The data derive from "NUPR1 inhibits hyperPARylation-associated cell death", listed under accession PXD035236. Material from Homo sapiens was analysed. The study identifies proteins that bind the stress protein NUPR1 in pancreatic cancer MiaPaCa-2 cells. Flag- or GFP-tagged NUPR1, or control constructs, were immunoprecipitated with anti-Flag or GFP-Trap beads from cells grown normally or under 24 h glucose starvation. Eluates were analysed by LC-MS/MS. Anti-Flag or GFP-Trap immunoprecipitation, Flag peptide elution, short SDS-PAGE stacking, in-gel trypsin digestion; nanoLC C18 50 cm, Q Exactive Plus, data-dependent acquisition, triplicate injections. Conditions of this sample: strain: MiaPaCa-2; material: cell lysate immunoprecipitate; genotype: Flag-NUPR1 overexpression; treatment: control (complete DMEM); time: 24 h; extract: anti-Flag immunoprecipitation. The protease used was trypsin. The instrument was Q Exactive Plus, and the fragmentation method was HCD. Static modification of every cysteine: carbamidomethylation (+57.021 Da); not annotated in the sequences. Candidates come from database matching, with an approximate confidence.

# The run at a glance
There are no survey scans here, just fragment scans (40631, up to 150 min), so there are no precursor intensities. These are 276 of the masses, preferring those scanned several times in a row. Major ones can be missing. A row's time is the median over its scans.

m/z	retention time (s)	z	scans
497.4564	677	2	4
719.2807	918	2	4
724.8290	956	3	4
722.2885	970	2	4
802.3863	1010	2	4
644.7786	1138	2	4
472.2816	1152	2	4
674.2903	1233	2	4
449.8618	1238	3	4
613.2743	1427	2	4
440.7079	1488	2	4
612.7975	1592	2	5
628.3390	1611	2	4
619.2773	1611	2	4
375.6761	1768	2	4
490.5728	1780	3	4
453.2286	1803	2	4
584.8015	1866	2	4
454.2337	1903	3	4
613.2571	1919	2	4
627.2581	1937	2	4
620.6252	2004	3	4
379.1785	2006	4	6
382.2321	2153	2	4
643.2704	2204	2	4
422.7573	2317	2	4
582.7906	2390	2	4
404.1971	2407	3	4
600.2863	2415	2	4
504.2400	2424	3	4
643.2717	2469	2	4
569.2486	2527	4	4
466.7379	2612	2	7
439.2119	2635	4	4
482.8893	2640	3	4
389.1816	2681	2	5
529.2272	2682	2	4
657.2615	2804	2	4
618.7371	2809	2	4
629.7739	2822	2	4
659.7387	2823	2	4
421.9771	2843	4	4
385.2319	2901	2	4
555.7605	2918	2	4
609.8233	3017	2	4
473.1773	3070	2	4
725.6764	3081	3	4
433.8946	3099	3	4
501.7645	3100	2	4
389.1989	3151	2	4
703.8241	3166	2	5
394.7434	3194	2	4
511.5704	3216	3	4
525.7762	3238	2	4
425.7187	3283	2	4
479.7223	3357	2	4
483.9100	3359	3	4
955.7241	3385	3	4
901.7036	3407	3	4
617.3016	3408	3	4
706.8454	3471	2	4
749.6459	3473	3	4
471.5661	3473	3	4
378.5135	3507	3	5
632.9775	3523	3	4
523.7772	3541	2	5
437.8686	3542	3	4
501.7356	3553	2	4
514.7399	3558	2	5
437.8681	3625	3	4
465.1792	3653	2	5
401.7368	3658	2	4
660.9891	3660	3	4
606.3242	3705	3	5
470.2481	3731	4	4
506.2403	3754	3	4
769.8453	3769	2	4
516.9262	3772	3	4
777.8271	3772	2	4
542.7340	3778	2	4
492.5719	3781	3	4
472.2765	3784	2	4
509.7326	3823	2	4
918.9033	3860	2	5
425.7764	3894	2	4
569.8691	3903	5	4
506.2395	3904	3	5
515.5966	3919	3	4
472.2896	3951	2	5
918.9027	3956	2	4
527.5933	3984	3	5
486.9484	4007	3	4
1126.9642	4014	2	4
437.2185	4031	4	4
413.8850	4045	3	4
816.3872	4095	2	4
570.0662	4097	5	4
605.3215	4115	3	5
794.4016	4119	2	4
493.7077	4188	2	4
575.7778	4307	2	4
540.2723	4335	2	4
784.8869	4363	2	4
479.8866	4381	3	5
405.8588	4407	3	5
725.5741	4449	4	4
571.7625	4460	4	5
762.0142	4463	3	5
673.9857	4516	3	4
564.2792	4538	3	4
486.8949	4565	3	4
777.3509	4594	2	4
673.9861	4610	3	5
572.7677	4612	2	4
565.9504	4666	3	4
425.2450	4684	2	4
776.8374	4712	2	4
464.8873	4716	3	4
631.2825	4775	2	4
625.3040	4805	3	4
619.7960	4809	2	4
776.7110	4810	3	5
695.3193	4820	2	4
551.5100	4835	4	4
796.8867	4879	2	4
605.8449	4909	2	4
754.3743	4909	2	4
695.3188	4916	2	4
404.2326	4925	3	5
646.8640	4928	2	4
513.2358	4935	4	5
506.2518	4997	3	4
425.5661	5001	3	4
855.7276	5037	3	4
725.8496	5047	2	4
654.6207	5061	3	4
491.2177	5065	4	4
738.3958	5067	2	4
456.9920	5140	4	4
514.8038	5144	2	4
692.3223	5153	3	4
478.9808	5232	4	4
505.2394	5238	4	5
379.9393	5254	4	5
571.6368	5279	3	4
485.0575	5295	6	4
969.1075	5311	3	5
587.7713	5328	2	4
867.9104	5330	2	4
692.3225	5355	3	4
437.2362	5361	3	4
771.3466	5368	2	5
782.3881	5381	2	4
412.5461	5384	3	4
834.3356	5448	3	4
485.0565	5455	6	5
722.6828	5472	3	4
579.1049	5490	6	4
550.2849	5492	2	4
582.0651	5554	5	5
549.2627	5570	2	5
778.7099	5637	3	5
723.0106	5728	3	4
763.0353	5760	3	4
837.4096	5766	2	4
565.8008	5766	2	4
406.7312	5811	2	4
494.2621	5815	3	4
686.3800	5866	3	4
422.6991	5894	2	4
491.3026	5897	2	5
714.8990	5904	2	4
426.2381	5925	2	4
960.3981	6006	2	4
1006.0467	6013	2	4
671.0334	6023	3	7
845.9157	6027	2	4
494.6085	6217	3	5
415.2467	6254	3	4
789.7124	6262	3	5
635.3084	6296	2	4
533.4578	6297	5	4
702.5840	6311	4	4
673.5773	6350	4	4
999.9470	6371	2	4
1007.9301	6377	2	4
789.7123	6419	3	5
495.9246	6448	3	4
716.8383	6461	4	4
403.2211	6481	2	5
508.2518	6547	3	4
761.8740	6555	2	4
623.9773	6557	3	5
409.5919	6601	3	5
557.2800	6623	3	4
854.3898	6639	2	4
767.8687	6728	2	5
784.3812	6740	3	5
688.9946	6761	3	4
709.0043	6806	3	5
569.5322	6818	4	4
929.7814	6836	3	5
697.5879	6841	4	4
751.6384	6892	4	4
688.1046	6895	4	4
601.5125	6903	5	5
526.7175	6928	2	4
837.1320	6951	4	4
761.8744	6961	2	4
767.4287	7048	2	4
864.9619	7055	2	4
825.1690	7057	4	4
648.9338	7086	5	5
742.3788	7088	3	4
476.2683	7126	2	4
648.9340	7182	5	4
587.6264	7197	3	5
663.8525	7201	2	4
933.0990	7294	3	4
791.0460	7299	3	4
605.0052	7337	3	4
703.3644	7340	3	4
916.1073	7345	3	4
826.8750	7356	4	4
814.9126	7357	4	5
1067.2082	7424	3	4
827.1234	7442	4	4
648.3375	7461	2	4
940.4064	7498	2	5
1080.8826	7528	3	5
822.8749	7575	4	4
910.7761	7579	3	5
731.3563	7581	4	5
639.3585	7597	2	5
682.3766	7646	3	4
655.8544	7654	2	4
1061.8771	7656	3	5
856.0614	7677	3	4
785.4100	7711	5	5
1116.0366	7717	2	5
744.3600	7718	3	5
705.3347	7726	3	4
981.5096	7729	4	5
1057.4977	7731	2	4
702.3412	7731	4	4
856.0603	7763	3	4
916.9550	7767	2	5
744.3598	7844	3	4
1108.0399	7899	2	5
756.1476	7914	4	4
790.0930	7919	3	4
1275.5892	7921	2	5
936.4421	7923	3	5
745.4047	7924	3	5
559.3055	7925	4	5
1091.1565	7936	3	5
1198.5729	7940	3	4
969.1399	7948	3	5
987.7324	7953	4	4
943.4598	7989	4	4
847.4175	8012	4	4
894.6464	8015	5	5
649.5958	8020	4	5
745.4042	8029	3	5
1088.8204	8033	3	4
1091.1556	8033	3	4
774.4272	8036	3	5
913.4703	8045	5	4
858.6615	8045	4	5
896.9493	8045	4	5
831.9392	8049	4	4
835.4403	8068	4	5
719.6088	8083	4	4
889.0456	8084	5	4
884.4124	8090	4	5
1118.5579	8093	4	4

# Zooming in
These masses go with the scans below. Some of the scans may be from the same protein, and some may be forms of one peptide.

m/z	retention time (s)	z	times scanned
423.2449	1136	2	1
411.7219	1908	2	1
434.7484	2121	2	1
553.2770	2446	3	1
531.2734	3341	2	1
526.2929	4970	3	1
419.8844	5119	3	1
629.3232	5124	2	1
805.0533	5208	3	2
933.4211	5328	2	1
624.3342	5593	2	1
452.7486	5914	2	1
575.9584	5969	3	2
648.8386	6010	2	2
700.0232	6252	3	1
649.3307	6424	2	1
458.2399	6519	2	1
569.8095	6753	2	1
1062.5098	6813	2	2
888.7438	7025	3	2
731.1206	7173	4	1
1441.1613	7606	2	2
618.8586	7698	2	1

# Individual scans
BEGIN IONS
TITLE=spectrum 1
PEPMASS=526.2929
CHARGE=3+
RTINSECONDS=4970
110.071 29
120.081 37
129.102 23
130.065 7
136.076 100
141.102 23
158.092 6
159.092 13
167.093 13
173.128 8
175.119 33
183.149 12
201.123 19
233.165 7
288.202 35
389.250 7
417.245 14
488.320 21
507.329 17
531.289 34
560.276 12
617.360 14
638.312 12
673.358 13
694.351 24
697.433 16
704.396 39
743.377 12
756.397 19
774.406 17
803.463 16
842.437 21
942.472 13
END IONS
Fragment annotation:
  158.092 y1-NH3
  175.119 y1
  389.250 y3
  488.320 y4
  560.276 b5
  617.360 y5
  673.358 b6
  704.396 y6
  756.397 b7-H2O
  774.406 b7
  803.463 y7
Candidate: RTQSSLTVSEVLTR
Confidence: secure

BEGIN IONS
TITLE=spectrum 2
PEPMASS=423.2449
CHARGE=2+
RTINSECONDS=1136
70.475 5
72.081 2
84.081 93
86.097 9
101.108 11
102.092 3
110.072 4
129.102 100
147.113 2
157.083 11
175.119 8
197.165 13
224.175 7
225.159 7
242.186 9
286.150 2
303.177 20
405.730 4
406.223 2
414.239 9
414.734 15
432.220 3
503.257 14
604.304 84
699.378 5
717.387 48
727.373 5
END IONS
Fragment annotation:
  84.081 immonium K-NH3
  86.097 immonium L/I
  101.108 a1
  175.119 y1
  224.175 b2-H2O
  225.159 b2-NH3
  242.186 b2
  286.150 y2-NH3
  303.177 y2
  414.239 parent-H2O^2
  414.734 parent-NH3^2
  432.220 y3
  503.257 y4
  604.304 y5
  699.378 y6-H2O
  717.387 y6
Candidate: KLTAEQR
Confidence: secure

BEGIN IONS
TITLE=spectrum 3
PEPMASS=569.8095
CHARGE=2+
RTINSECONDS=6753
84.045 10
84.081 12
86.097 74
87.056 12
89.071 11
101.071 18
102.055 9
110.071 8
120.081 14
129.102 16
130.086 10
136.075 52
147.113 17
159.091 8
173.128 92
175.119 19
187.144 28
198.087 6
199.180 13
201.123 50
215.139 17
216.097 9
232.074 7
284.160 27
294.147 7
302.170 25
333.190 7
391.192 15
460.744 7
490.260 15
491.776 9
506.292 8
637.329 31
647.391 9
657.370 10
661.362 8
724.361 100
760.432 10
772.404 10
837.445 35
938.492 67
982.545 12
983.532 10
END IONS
Fragment annotation:
  84.045 immonium E-H2O
  86.097 immonium L/I
  102.055 immonium E
  120.081 immonium F
  173.128 a2
  175.119 y1
  187.144 int LT-CO
  201.123 b2
  215.139 int LT
  284.160 b3-H2O
  302.170 b3
  391.192 y3
  460.744 y8-H2O^2
  490.260 y4
  637.329 y5
  724.361 y6
  837.445 y7
  938.492 y8
Candidate: SLTLSFVSER
Confidence: secure

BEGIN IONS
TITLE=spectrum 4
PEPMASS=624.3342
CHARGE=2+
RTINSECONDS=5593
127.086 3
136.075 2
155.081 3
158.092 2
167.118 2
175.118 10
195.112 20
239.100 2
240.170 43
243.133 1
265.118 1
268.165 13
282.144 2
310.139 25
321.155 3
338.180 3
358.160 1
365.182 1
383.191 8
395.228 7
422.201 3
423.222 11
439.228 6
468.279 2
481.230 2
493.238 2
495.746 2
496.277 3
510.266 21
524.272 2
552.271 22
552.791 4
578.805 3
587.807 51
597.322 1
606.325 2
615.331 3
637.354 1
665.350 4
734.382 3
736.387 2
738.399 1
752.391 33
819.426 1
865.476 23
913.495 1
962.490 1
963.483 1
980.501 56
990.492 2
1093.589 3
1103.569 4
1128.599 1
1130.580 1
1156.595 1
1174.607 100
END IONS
Fragment annotation:
  127.086 a2
  136.075 immonium Y
  155.081 b2
  158.092 y1-NH3
  175.118 y1
  240.170 a3
  268.165 b3
  321.155 y2-NH3
  338.180 y2
  365.182 b4-NH3
  422.201 y3-NH3
  439.228 y3
  615.331 parent-H2O^2
  962.490 y7-H2O
  963.483 y7-NH3
  980.501 y7
  1093.589 y8
Candidate: T[Dehydrated]ALNRRDTYR
Confidence: probable

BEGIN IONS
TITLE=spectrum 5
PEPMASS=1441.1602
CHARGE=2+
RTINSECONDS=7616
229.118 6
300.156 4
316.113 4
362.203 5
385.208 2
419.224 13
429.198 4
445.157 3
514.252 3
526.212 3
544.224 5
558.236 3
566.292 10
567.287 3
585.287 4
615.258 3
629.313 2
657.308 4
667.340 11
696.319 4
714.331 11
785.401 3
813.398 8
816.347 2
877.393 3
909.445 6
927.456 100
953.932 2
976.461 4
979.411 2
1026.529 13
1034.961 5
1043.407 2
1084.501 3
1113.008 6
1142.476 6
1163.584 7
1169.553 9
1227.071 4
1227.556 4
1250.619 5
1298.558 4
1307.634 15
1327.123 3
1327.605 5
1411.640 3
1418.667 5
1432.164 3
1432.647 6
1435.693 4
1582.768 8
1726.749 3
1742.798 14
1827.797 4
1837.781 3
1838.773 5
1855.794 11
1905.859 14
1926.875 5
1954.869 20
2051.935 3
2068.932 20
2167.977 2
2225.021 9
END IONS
Fragment annotation:
  229.118 b2
  300.156 b3
  316.113 int AED
  362.203 y4
  419.224 y5
  429.198 b4
  445.157 int EAED
  526.212 b5-H2O
  544.224 b5
  566.292 y6
  667.340 y7
  909.445 y9-H2O
  927.456 y9
  1432.164 parent-NH3^2
Candidate: VEAEDVGVYYCANLQELPYTFGGGTK as its M+1 isotope
Confidence: probable

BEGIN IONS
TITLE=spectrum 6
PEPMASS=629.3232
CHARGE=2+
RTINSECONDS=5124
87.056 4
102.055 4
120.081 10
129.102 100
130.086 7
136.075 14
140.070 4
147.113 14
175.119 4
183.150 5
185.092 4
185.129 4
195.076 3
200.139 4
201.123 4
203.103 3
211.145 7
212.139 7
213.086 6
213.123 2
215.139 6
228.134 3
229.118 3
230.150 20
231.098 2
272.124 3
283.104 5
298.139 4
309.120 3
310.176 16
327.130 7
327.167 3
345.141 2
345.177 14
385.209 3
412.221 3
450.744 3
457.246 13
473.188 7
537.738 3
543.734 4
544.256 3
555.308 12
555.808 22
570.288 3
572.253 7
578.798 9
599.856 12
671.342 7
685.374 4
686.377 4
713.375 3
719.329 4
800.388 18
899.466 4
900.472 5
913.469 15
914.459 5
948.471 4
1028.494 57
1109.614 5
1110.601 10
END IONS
Fragment annotation:
  102.055 immonium E
  120.081 immonium F
  129.102 y1-H2O
  130.086 y1-NH3
  136.075 immonium Y
  147.113 y1
  201.123 int DI-CO
  212.139 b2-H2O
  213.123 b2-NH3
  229.118 int DI
  230.150 b2
  310.176 y2
  327.167 b3-H2O
  345.177 b3
  457.246 y3
  473.188 int DIED
  578.798 y9^2
  671.342 y5
  800.388 y6
  913.469 y7
  948.471 b8
  1028.494 y8
Candidate: TKDIEDVFYK
Confidence: secure

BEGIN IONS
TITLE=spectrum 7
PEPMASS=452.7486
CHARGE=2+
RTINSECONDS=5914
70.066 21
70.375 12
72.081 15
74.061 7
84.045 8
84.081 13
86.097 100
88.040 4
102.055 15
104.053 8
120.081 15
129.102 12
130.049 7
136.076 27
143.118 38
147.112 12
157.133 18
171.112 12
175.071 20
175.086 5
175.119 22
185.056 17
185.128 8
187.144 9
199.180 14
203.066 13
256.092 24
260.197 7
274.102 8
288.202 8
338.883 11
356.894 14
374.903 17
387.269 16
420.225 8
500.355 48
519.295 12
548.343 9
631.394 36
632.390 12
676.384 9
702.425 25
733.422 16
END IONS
Fragment annotation:
  72.081 immonium V
  86.097 immonium L/I
  88.040 a1
  104.053 immonium M
  175.071 a2
  175.119 y1
  185.056 b2-H2O
  203.066 b2
  256.092 b3-H2O
  274.102 b3
  288.202 y2
  387.269 y3
  500.355 y4
  631.394 y5
  702.425 y6
Candidate: DSAMLVLR
Confidence: secure

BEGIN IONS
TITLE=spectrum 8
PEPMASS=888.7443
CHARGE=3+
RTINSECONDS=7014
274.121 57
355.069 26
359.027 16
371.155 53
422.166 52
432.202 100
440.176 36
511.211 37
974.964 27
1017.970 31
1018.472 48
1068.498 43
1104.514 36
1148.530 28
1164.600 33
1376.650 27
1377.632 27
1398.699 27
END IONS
Fragment annotation:
  274.121 y4^2
  371.155 b4
  432.202 y3
  440.176 b5-H2O
  511.211 b6-H2O
  1017.970 y17^2
  1018.472 y17^2 iso1
  1068.498 y18^2
  1148.530 y9
  1376.650 y11
Candidate: [Gln->pyro-Glu]-QSATSATSSNALWEVEVVHHDPCR
Confidence: probable

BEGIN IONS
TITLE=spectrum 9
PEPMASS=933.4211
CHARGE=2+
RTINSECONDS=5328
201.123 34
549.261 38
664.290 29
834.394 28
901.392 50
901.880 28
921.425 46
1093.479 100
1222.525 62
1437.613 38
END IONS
Fragment annotation:
  201.123 b2
  549.261 y5
  664.290 y6
  834.394 y8
  921.425 y9
  1093.479 y11
  1222.525 y12
  1437.613 y14
Candidate: LSLDSQEGDSGLDSGTER
Confidence: probable

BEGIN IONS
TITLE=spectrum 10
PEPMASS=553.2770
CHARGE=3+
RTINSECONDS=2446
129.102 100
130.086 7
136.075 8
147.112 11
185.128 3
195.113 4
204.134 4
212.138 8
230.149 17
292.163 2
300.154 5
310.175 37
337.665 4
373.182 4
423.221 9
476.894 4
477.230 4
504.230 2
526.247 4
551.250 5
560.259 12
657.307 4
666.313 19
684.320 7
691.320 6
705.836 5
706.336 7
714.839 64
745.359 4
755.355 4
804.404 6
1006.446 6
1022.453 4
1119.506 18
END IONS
Fragment annotation:
  129.102 y1-H2O
  130.086 y1-NH3
  136.075 immonium Y
  147.112 y1
  195.113 int PP
  212.138 b2-H2O
  230.149 b2
  292.163 y2-H2O
  310.175 y2
  423.221 int PPLD
  476.894 y13^3
  477.230 y13^3 iso1
  526.247 y4
  657.307 y12-H2O^2
  666.313 y12^2
  684.320 y6
  705.836 y13-H2O^2
  706.336 y13-H2O^2 iso1
  714.839 y13^2
  755.355 y7
  1006.446 y9
Candidate: TKPPLDHNASATDYK
Confidence: secure

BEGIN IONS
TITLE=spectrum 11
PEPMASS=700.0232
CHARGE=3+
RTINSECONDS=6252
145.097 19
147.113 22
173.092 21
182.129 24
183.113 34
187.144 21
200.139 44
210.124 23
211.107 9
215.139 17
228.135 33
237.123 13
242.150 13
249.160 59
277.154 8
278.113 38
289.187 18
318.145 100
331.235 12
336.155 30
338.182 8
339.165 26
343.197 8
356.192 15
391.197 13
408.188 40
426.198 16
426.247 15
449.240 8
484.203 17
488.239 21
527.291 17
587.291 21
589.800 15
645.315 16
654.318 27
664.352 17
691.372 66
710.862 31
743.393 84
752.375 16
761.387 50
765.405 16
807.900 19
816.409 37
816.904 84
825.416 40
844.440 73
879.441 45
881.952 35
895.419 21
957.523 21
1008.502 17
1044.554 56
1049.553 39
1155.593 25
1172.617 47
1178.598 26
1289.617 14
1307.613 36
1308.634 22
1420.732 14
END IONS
Fragment annotation:
  145.097 y3^2
  147.113 y1
  173.092 b2
  187.144 int TI-CO
  200.139 y2-H2O
  215.139 int TI
  228.135 int IN
  242.150 int IQ
  249.160 int YI-CO
  277.154 int YI
  289.187 y3
  318.145 b3-H2O
  336.155 b3
  343.197 int IQT
  426.247 y4
  449.240 b4
  527.291 y5
  589.800 y11^2
  645.315 y12-H2O^2
  654.318 y12^2
  664.352 y6
  710.862 y13^2
  752.375 y14-H2O^2
  761.387 y14^2
  765.405 y7
  816.409 y15-H2O^2
  816.904 y15-NH3^2
  825.416 y15^2
  879.441 y8
  881.952 y16^2
  1049.553 y10
  1178.598 y11
  1289.617 y12-H2O
  1420.732 y13
Candidate: ATYIQTIEEGINTHTHAAK
Confidence: secure

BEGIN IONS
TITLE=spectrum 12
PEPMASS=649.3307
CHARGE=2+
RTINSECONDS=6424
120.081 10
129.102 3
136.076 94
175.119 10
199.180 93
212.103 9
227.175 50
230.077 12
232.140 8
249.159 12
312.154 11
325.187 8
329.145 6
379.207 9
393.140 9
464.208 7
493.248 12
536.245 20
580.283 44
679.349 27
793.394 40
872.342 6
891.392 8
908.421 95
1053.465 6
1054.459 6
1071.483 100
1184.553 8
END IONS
Fragment annotation:
  120.081 immonium F
  136.076 immonium Y
  175.119 y1
  199.180 a2
  227.175 b2
  230.077 int N[Deamidated]N
  232.140 y2
  329.145 int N[Deamidated]NV
  379.207 y3
  393.140 int YN[Deamidated]N
  493.248 y4
  536.245 y9^2
  580.283 y5
  679.349 y6
  793.394 y7
  891.392 y8-NH3
  908.421 y8
  1053.465 y9-H2O
  1054.459 y9-NH3
  1071.483 y9
Candidate: LLYN[Deamidated]NVSNFGR
Confidence: secure

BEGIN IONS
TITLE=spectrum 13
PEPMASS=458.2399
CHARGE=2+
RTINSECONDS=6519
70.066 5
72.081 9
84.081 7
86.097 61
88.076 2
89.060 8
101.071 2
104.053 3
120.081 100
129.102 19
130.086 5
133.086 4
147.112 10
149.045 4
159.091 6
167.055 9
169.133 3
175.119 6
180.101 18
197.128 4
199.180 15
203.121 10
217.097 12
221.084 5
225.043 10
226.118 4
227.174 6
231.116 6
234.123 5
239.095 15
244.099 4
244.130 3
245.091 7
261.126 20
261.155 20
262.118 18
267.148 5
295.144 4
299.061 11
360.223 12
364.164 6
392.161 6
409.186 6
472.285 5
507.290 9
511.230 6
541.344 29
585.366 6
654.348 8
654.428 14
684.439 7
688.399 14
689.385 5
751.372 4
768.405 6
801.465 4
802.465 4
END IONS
Fragment annotation:
  72.081 immonium V
  84.081 immonium K-NH3
  120.081 immonium F
  129.102 y1-H2O
  130.086 y1-NH3
  147.112 y1
  234.123 a2
  244.130 y2-NH3
  245.091 b2-NH3
  261.155 y2
  262.118 b2
  360.223 y3
  392.161 b3-NH3
  409.186 b3
  507.290 y4
  751.372 y6-NH3
  768.405 y6
Candidate: FNFFVNK
Confidence: secure

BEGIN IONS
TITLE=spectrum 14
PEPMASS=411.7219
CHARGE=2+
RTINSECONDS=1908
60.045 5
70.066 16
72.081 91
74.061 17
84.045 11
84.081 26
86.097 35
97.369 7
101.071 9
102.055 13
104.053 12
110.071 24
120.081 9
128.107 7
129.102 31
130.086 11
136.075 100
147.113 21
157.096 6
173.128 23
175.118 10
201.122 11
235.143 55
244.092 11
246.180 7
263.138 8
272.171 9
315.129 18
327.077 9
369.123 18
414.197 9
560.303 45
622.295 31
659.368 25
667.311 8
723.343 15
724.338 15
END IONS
Fragment annotation:
  72.081 immonium V
  84.045 immonium E-H2O
  84.081 immonium K-NH3
  102.055 immonium E
  129.102 y1-H2O
  130.086 y1-NH3
  136.075 immonium Y
  147.113 y1
  235.143 a2
  244.092 int NE
  246.180 y2
  263.138 b2
  315.129 int NEA
  414.197 int VNEA
  560.303 y5
  659.368 y6
Candidate: YVNEAVK
Confidence: probable

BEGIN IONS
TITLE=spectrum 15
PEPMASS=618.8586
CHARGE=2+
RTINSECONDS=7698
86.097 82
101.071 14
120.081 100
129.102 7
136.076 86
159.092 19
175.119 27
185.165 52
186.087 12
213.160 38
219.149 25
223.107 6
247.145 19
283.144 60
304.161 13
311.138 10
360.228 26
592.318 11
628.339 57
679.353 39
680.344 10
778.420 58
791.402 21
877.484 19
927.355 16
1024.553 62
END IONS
Fragment annotation:
  86.097 immonium L/I
  120.081 immonium F
  175.119 y1
  185.165 a2
  213.160 b2
  219.149 int VF-CO
  247.145 int VF
  360.228 b3
  592.318 y5
  679.353 y6
  778.420 y7
  877.484 y8
  1024.553 y9
Candidate: IVFVVSFVGNR
Confidence: secure

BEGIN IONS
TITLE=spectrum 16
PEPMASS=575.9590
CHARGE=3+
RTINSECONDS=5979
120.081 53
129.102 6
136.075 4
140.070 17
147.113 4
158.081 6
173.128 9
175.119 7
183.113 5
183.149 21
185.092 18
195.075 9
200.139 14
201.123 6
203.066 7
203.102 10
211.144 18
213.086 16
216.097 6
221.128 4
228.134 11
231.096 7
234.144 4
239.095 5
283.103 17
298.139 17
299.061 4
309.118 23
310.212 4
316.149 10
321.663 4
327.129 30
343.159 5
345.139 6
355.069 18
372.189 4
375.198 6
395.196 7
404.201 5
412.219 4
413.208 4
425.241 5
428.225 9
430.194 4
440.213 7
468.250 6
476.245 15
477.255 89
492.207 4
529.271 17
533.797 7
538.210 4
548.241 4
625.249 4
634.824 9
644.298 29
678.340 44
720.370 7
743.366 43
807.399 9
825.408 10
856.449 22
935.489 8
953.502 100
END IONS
Fragment annotation:
  120.081 immonium F
  175.119 y1
  343.159 int SAPS
  372.189 y7^2
  440.213 int PSAPS
  468.250 y9-H2O^2
  477.255 y9^2
  743.366 y7
  856.449 y8
  935.489 y9-H2O
  953.502 y9
Candidate: SSPPFWAPLPSAPSER
Confidence: outside chance
Also possible: SSPPFWALPPSAPSER (outside chance)

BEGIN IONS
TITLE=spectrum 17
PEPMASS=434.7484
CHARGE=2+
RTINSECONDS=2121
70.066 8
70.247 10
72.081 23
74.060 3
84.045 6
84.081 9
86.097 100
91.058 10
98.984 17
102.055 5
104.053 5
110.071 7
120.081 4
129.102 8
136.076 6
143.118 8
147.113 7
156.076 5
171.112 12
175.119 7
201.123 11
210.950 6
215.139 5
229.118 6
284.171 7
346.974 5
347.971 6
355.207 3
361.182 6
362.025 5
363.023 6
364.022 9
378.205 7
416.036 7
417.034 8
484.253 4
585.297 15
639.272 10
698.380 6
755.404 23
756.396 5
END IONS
Fragment annotation:
  74.060 immonium T
  84.045 immonium E-H2O
  84.081 immonium K-NH3
  86.097 immonium L/I
  102.055 immonium E
  110.071 immonium H
  129.102 y1-H2O
  143.118 a2
  147.113 y1
  171.112 b2
  215.139 int LT
  284.171 y2
  355.207 y3
  378.205 y7^2
  484.253 y4
  585.297 y5
  698.380 y6
  755.404 y7
Candidate: LGLTEAHK
Confidence: secure

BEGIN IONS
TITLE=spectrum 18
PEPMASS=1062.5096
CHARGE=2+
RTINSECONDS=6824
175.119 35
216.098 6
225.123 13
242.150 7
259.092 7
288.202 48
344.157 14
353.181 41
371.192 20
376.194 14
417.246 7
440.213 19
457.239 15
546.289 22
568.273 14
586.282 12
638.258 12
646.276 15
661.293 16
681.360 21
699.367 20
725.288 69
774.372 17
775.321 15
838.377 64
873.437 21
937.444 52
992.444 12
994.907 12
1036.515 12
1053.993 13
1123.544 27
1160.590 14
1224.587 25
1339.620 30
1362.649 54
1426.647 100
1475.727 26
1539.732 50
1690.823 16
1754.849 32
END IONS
Fragment annotation: none
Candidate: no confident match
Part of the spectrum fits: ELQSQISDTSVVLSM[Oxidation]DNSR, 2+, precursor 1063.01. Ions: y1 175.119, b3 371.192, y3 376.194, b5 586.282, y5 638.258, b6 699.367, y6 725.288, y7 838.377, y8 937.444, y9 1036.515, y10 1123.544, y11 1224.587, y12 1339.620, y13 1426.647, y14 1539.732

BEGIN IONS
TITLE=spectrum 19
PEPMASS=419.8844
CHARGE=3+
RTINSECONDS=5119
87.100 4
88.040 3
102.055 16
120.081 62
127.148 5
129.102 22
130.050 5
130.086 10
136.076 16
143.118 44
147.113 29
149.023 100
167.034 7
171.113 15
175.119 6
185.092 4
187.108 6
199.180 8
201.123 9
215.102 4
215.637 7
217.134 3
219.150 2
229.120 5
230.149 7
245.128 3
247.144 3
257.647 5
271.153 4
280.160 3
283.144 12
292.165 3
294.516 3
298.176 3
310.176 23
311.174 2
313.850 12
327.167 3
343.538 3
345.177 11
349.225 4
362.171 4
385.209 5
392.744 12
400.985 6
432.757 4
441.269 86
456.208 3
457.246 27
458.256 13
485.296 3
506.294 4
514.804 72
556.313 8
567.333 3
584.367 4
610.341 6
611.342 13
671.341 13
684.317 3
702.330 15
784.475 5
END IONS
Same neutral mass as scan 6, at another charge and at about the same time. The peaks in common include scan 6's b2, b3, y1, y2, y3 and y5.
Fragment annotation:
  88.040 immonium D
  102.055 immonium E
  120.081 immonium F
  129.102 y1-H2O
  130.086 y1-NH3
  136.076 immonium Y
  147.113 y1
  230.149 b2
  292.165 y2-H2O
  310.176 y2
  327.167 b3-H2O
  345.177 b3
  362.171 int DVF
  457.246 y3
  458.256 b4
  556.313 y4
  671.341 y5
  684.317 b6-H2O
  702.330 b6
Candidate: TKDIEDVFYK
Confidence: secure

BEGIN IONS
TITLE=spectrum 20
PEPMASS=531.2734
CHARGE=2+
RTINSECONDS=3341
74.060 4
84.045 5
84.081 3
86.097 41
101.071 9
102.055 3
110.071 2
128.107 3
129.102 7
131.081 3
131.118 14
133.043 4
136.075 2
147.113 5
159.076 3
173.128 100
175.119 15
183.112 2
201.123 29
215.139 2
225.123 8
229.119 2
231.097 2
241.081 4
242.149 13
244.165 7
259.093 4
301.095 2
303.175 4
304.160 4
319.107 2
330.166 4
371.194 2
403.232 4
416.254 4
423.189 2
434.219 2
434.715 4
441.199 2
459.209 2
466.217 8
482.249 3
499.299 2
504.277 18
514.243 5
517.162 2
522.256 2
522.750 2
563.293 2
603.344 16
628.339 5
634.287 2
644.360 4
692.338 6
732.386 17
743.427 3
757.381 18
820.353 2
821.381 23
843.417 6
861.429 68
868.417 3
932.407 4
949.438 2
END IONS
Fragment annotation:
  74.060 a1
  84.045 immonium E-H2O
  102.055 immonium E
  173.128 a2
  175.119 y1
  183.112 b2-H2O
  201.123 b2
  229.119 int VE
  231.097 int EE-CO
  241.081 int EE-H2O
  259.093 int EE
  304.160 y2
  330.166 b3
  403.232 y3
  441.199 b4-H2O
  459.209 b4
  504.277 y4
  603.344 y5
  732.386 y6
  843.417 y7-H2O
  861.429 y7
Candidate: TVEEVTVER
Confidence: probable
Likely co-fragmented peptide: LQEEM[Oxidation]LQR, 2+, precursor 531.77. Ions: b2 242.149, y2 303.175, b3 371.194, y4 563.293, y5 692.338, y6 821.381, y7 949.438

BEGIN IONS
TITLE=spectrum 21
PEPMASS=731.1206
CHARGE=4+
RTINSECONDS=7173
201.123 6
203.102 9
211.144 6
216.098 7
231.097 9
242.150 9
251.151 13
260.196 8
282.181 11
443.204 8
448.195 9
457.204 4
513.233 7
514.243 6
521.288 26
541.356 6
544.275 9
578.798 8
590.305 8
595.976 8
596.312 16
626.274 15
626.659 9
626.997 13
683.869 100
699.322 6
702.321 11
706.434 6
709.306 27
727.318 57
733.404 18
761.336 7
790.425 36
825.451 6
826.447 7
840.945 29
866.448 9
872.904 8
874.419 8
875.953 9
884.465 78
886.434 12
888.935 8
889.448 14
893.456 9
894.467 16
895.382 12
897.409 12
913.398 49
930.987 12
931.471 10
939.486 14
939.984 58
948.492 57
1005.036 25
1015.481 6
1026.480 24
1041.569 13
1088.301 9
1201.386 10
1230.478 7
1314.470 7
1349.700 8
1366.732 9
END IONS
Fragment annotation:
  211.144 int PI
  216.098 int TN
  242.150 int IQ
  251.151 b2
  448.195 b7-H2O^2
  457.204 b7^2
  521.288 y8^2
  541.356 y4
  578.798 y9^2
  626.274 b5
  683.869 y11^2
  699.322 a6
  709.306 b6-H2O
  727.318 b6
  733.404 y12^2
  790.425 y13^2
  840.945 y14^2
  875.953 y15-NH3^2
  884.465 y15^2
  895.382 b7-H2O
  913.398 b7
  939.486 y16-H2O^2
  939.984 y16-NH3^2
  948.492 y16^2
  1005.036 y17^2
  1026.480 b8
  1041.569 y8
  1349.700 y11-NH3
  1366.732 y11
Candidate: HLCTNTWIQSTNVPIDIEEERPIR
Confidence: secure

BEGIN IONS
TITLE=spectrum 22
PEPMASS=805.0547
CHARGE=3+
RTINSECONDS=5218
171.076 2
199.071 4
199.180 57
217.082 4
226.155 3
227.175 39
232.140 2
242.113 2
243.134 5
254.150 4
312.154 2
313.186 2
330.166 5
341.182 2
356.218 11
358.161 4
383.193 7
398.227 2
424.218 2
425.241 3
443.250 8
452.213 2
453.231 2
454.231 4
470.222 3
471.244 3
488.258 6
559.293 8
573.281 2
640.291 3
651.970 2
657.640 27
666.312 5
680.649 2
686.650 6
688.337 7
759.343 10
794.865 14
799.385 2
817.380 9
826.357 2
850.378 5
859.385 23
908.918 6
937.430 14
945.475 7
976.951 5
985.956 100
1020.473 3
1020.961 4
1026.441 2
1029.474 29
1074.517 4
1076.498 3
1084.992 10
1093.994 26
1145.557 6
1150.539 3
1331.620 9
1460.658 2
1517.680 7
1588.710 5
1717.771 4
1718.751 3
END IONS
Fragment annotation:
  199.071 int ES-H2O
  199.180 a2
  217.082 int ES
  227.175 b2
  232.140 y2
  242.113 int SPG
  243.134 int LE
  254.150 int PGV
  312.154 int LES-H2O
  330.166 int LES
  341.182 int SPGV
  356.218 b3
  383.193 int PGVE
  425.241 b4-H2O
  443.250 b4
  454.231 int PGVEA
  488.258 y5
  559.293 y6
  573.281 y11^2
  666.312 y13^2
  686.650 y21^3
  688.337 y7
  759.343 y15^2
  794.865 y16^2
  799.385 parent-NH3^3
  817.380 y8
  850.378 y17-H2O^2
  859.385 y17^2
  908.918 y18^2
  937.430 y19^2
  945.475 y9
  976.951 y20-H2O^2
  985.956 y20^2
  1020.473 y21-H2O^2
  1020.961 y21-NH3^2
  1029.474 y21^2
  1074.517 y10
  1084.992 y22-H2O^2
  1093.994 y22^2
  1145.557 y11
  1150.539 y23^2
  1331.620 y13
  1460.658 y14
  1517.680 y15
  1588.710 y16
  1717.771 y17
Candidate: LLESPGVEAGEGEAEKEEAGAQGR
Confidence: secure

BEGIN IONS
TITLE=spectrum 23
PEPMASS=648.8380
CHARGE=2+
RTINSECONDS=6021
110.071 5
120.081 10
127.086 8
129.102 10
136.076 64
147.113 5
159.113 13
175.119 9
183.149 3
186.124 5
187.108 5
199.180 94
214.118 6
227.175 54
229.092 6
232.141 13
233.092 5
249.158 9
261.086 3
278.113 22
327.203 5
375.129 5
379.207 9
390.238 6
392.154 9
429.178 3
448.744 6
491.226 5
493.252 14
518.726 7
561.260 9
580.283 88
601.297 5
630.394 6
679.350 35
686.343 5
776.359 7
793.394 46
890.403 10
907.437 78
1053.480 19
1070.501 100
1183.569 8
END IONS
Compared with scan 12, the neutral mass is about 0.99 Da lighter. Recurring here: scan 12's b2, y1, y2, y3, y4, y5, y6 and y7. Shifted by that mass: scan 12's y8 to 907.437, y9 to 1070.501.
Fragment annotation:
  120.081 immonium F
  136.076 immonium Y
  159.113 int VS-CO
  175.119 y1
  186.124 int NV-CO
  187.108 int VS
  199.180 a2
  214.118 int NV
  227.175 b2
  229.092 int NN
  232.141 y2
  278.113 int YN
  379.207 y3
  390.238 b3
  392.154 int YNN
  491.226 int YNNV
  493.252 y4
  580.283 y5
  601.297 b5-NH3
  679.350 y6
  793.394 y7
  890.403 y8-NH3
  907.437 y8
  1053.480 y9-NH3
  1070.501 y9
Candidate: LLYNNVSNFGR
Confidence: secure

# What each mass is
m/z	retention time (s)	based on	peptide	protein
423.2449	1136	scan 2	KLTAEQR	PRPF3
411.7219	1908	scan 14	YVNEAVK	ARHGEF11
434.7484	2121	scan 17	LGLTEAHK	PPP1R18
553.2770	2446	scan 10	TKPPLDHNASATDYK	SVIL
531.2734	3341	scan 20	TVEEVTVER	TJP1
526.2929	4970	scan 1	RTQSSLTVSEVLTR	LUZP1
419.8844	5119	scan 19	TKDIEDVFYK	SRSF1
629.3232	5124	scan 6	TKDIEDVFYK	SRSF1
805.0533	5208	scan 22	LLESPGVEAGEGEAEKEEAGAQGR	PPP1R18
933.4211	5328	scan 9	LSLDSQEGDSGLDSGTER	ARHGEF11
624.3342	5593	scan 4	T[Dehydrated]ALNRRDTYR	KIDINS220
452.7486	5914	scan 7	DSAMLVLR	NUP188
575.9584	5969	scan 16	SSPPFWAPLPSAPSER (only a guess)	-
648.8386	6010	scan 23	LLYNNVSNFGR	CLTC
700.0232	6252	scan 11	ATYIQTIEEGINTHTHAAK	SVIL
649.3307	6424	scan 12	LLYN[Deamidated]NVSNFGR	CLTC
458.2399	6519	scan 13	FNFFVNK	UTP25
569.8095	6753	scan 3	SLTLSFVSER	LUZP1
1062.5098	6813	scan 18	unknown	-
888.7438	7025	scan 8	[Gln->pyro-Glu]-QSATSATSSNALWEVEVVHHDPCR	ITPR3
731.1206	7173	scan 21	HLCTNTWIQSTNVPIDIEEERPIR	ITPR3
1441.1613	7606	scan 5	VEAEDVGVYYCANLQELPYTFGGGTK as its M+1 isotope	-
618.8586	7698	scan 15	IVFVVSFVGNR	ITPR3

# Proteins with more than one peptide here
- Scans 1 and 3: 2 peptides of Leucine zipper protein 1 (LUZP1, Q86V48). These scans cover residues 188-197 and 992-1005 of its 1076 residues.
- Scans 8, 15 and 21: 3 peptides of Inositol 1,4,5-trisphosphate-gated calcium channel ITPR3 (ITPR3, Q14573). These scans cover residues 271-294, 391-414 and 2294-2304 of its 2671 residues.
- Scans 9 and 14: 2 peptides of Rho guanine nucleotide exchange factor 11 (ARHGEF11, O15085). These scans cover residues 212-229 and 919-925 of its 1522 residues.
- Scans 10 and 11: 2 peptides of Supervillin (SVIL, O95425). These scans cover residues 896-910 and 1513-1531 of its 2214 residues.
- Scans 17 and 22: 2 peptides of Phostensin (PPP1R18, Q6NYC8). These scans cover residues 233-240 and 365-388 of its 613 residues.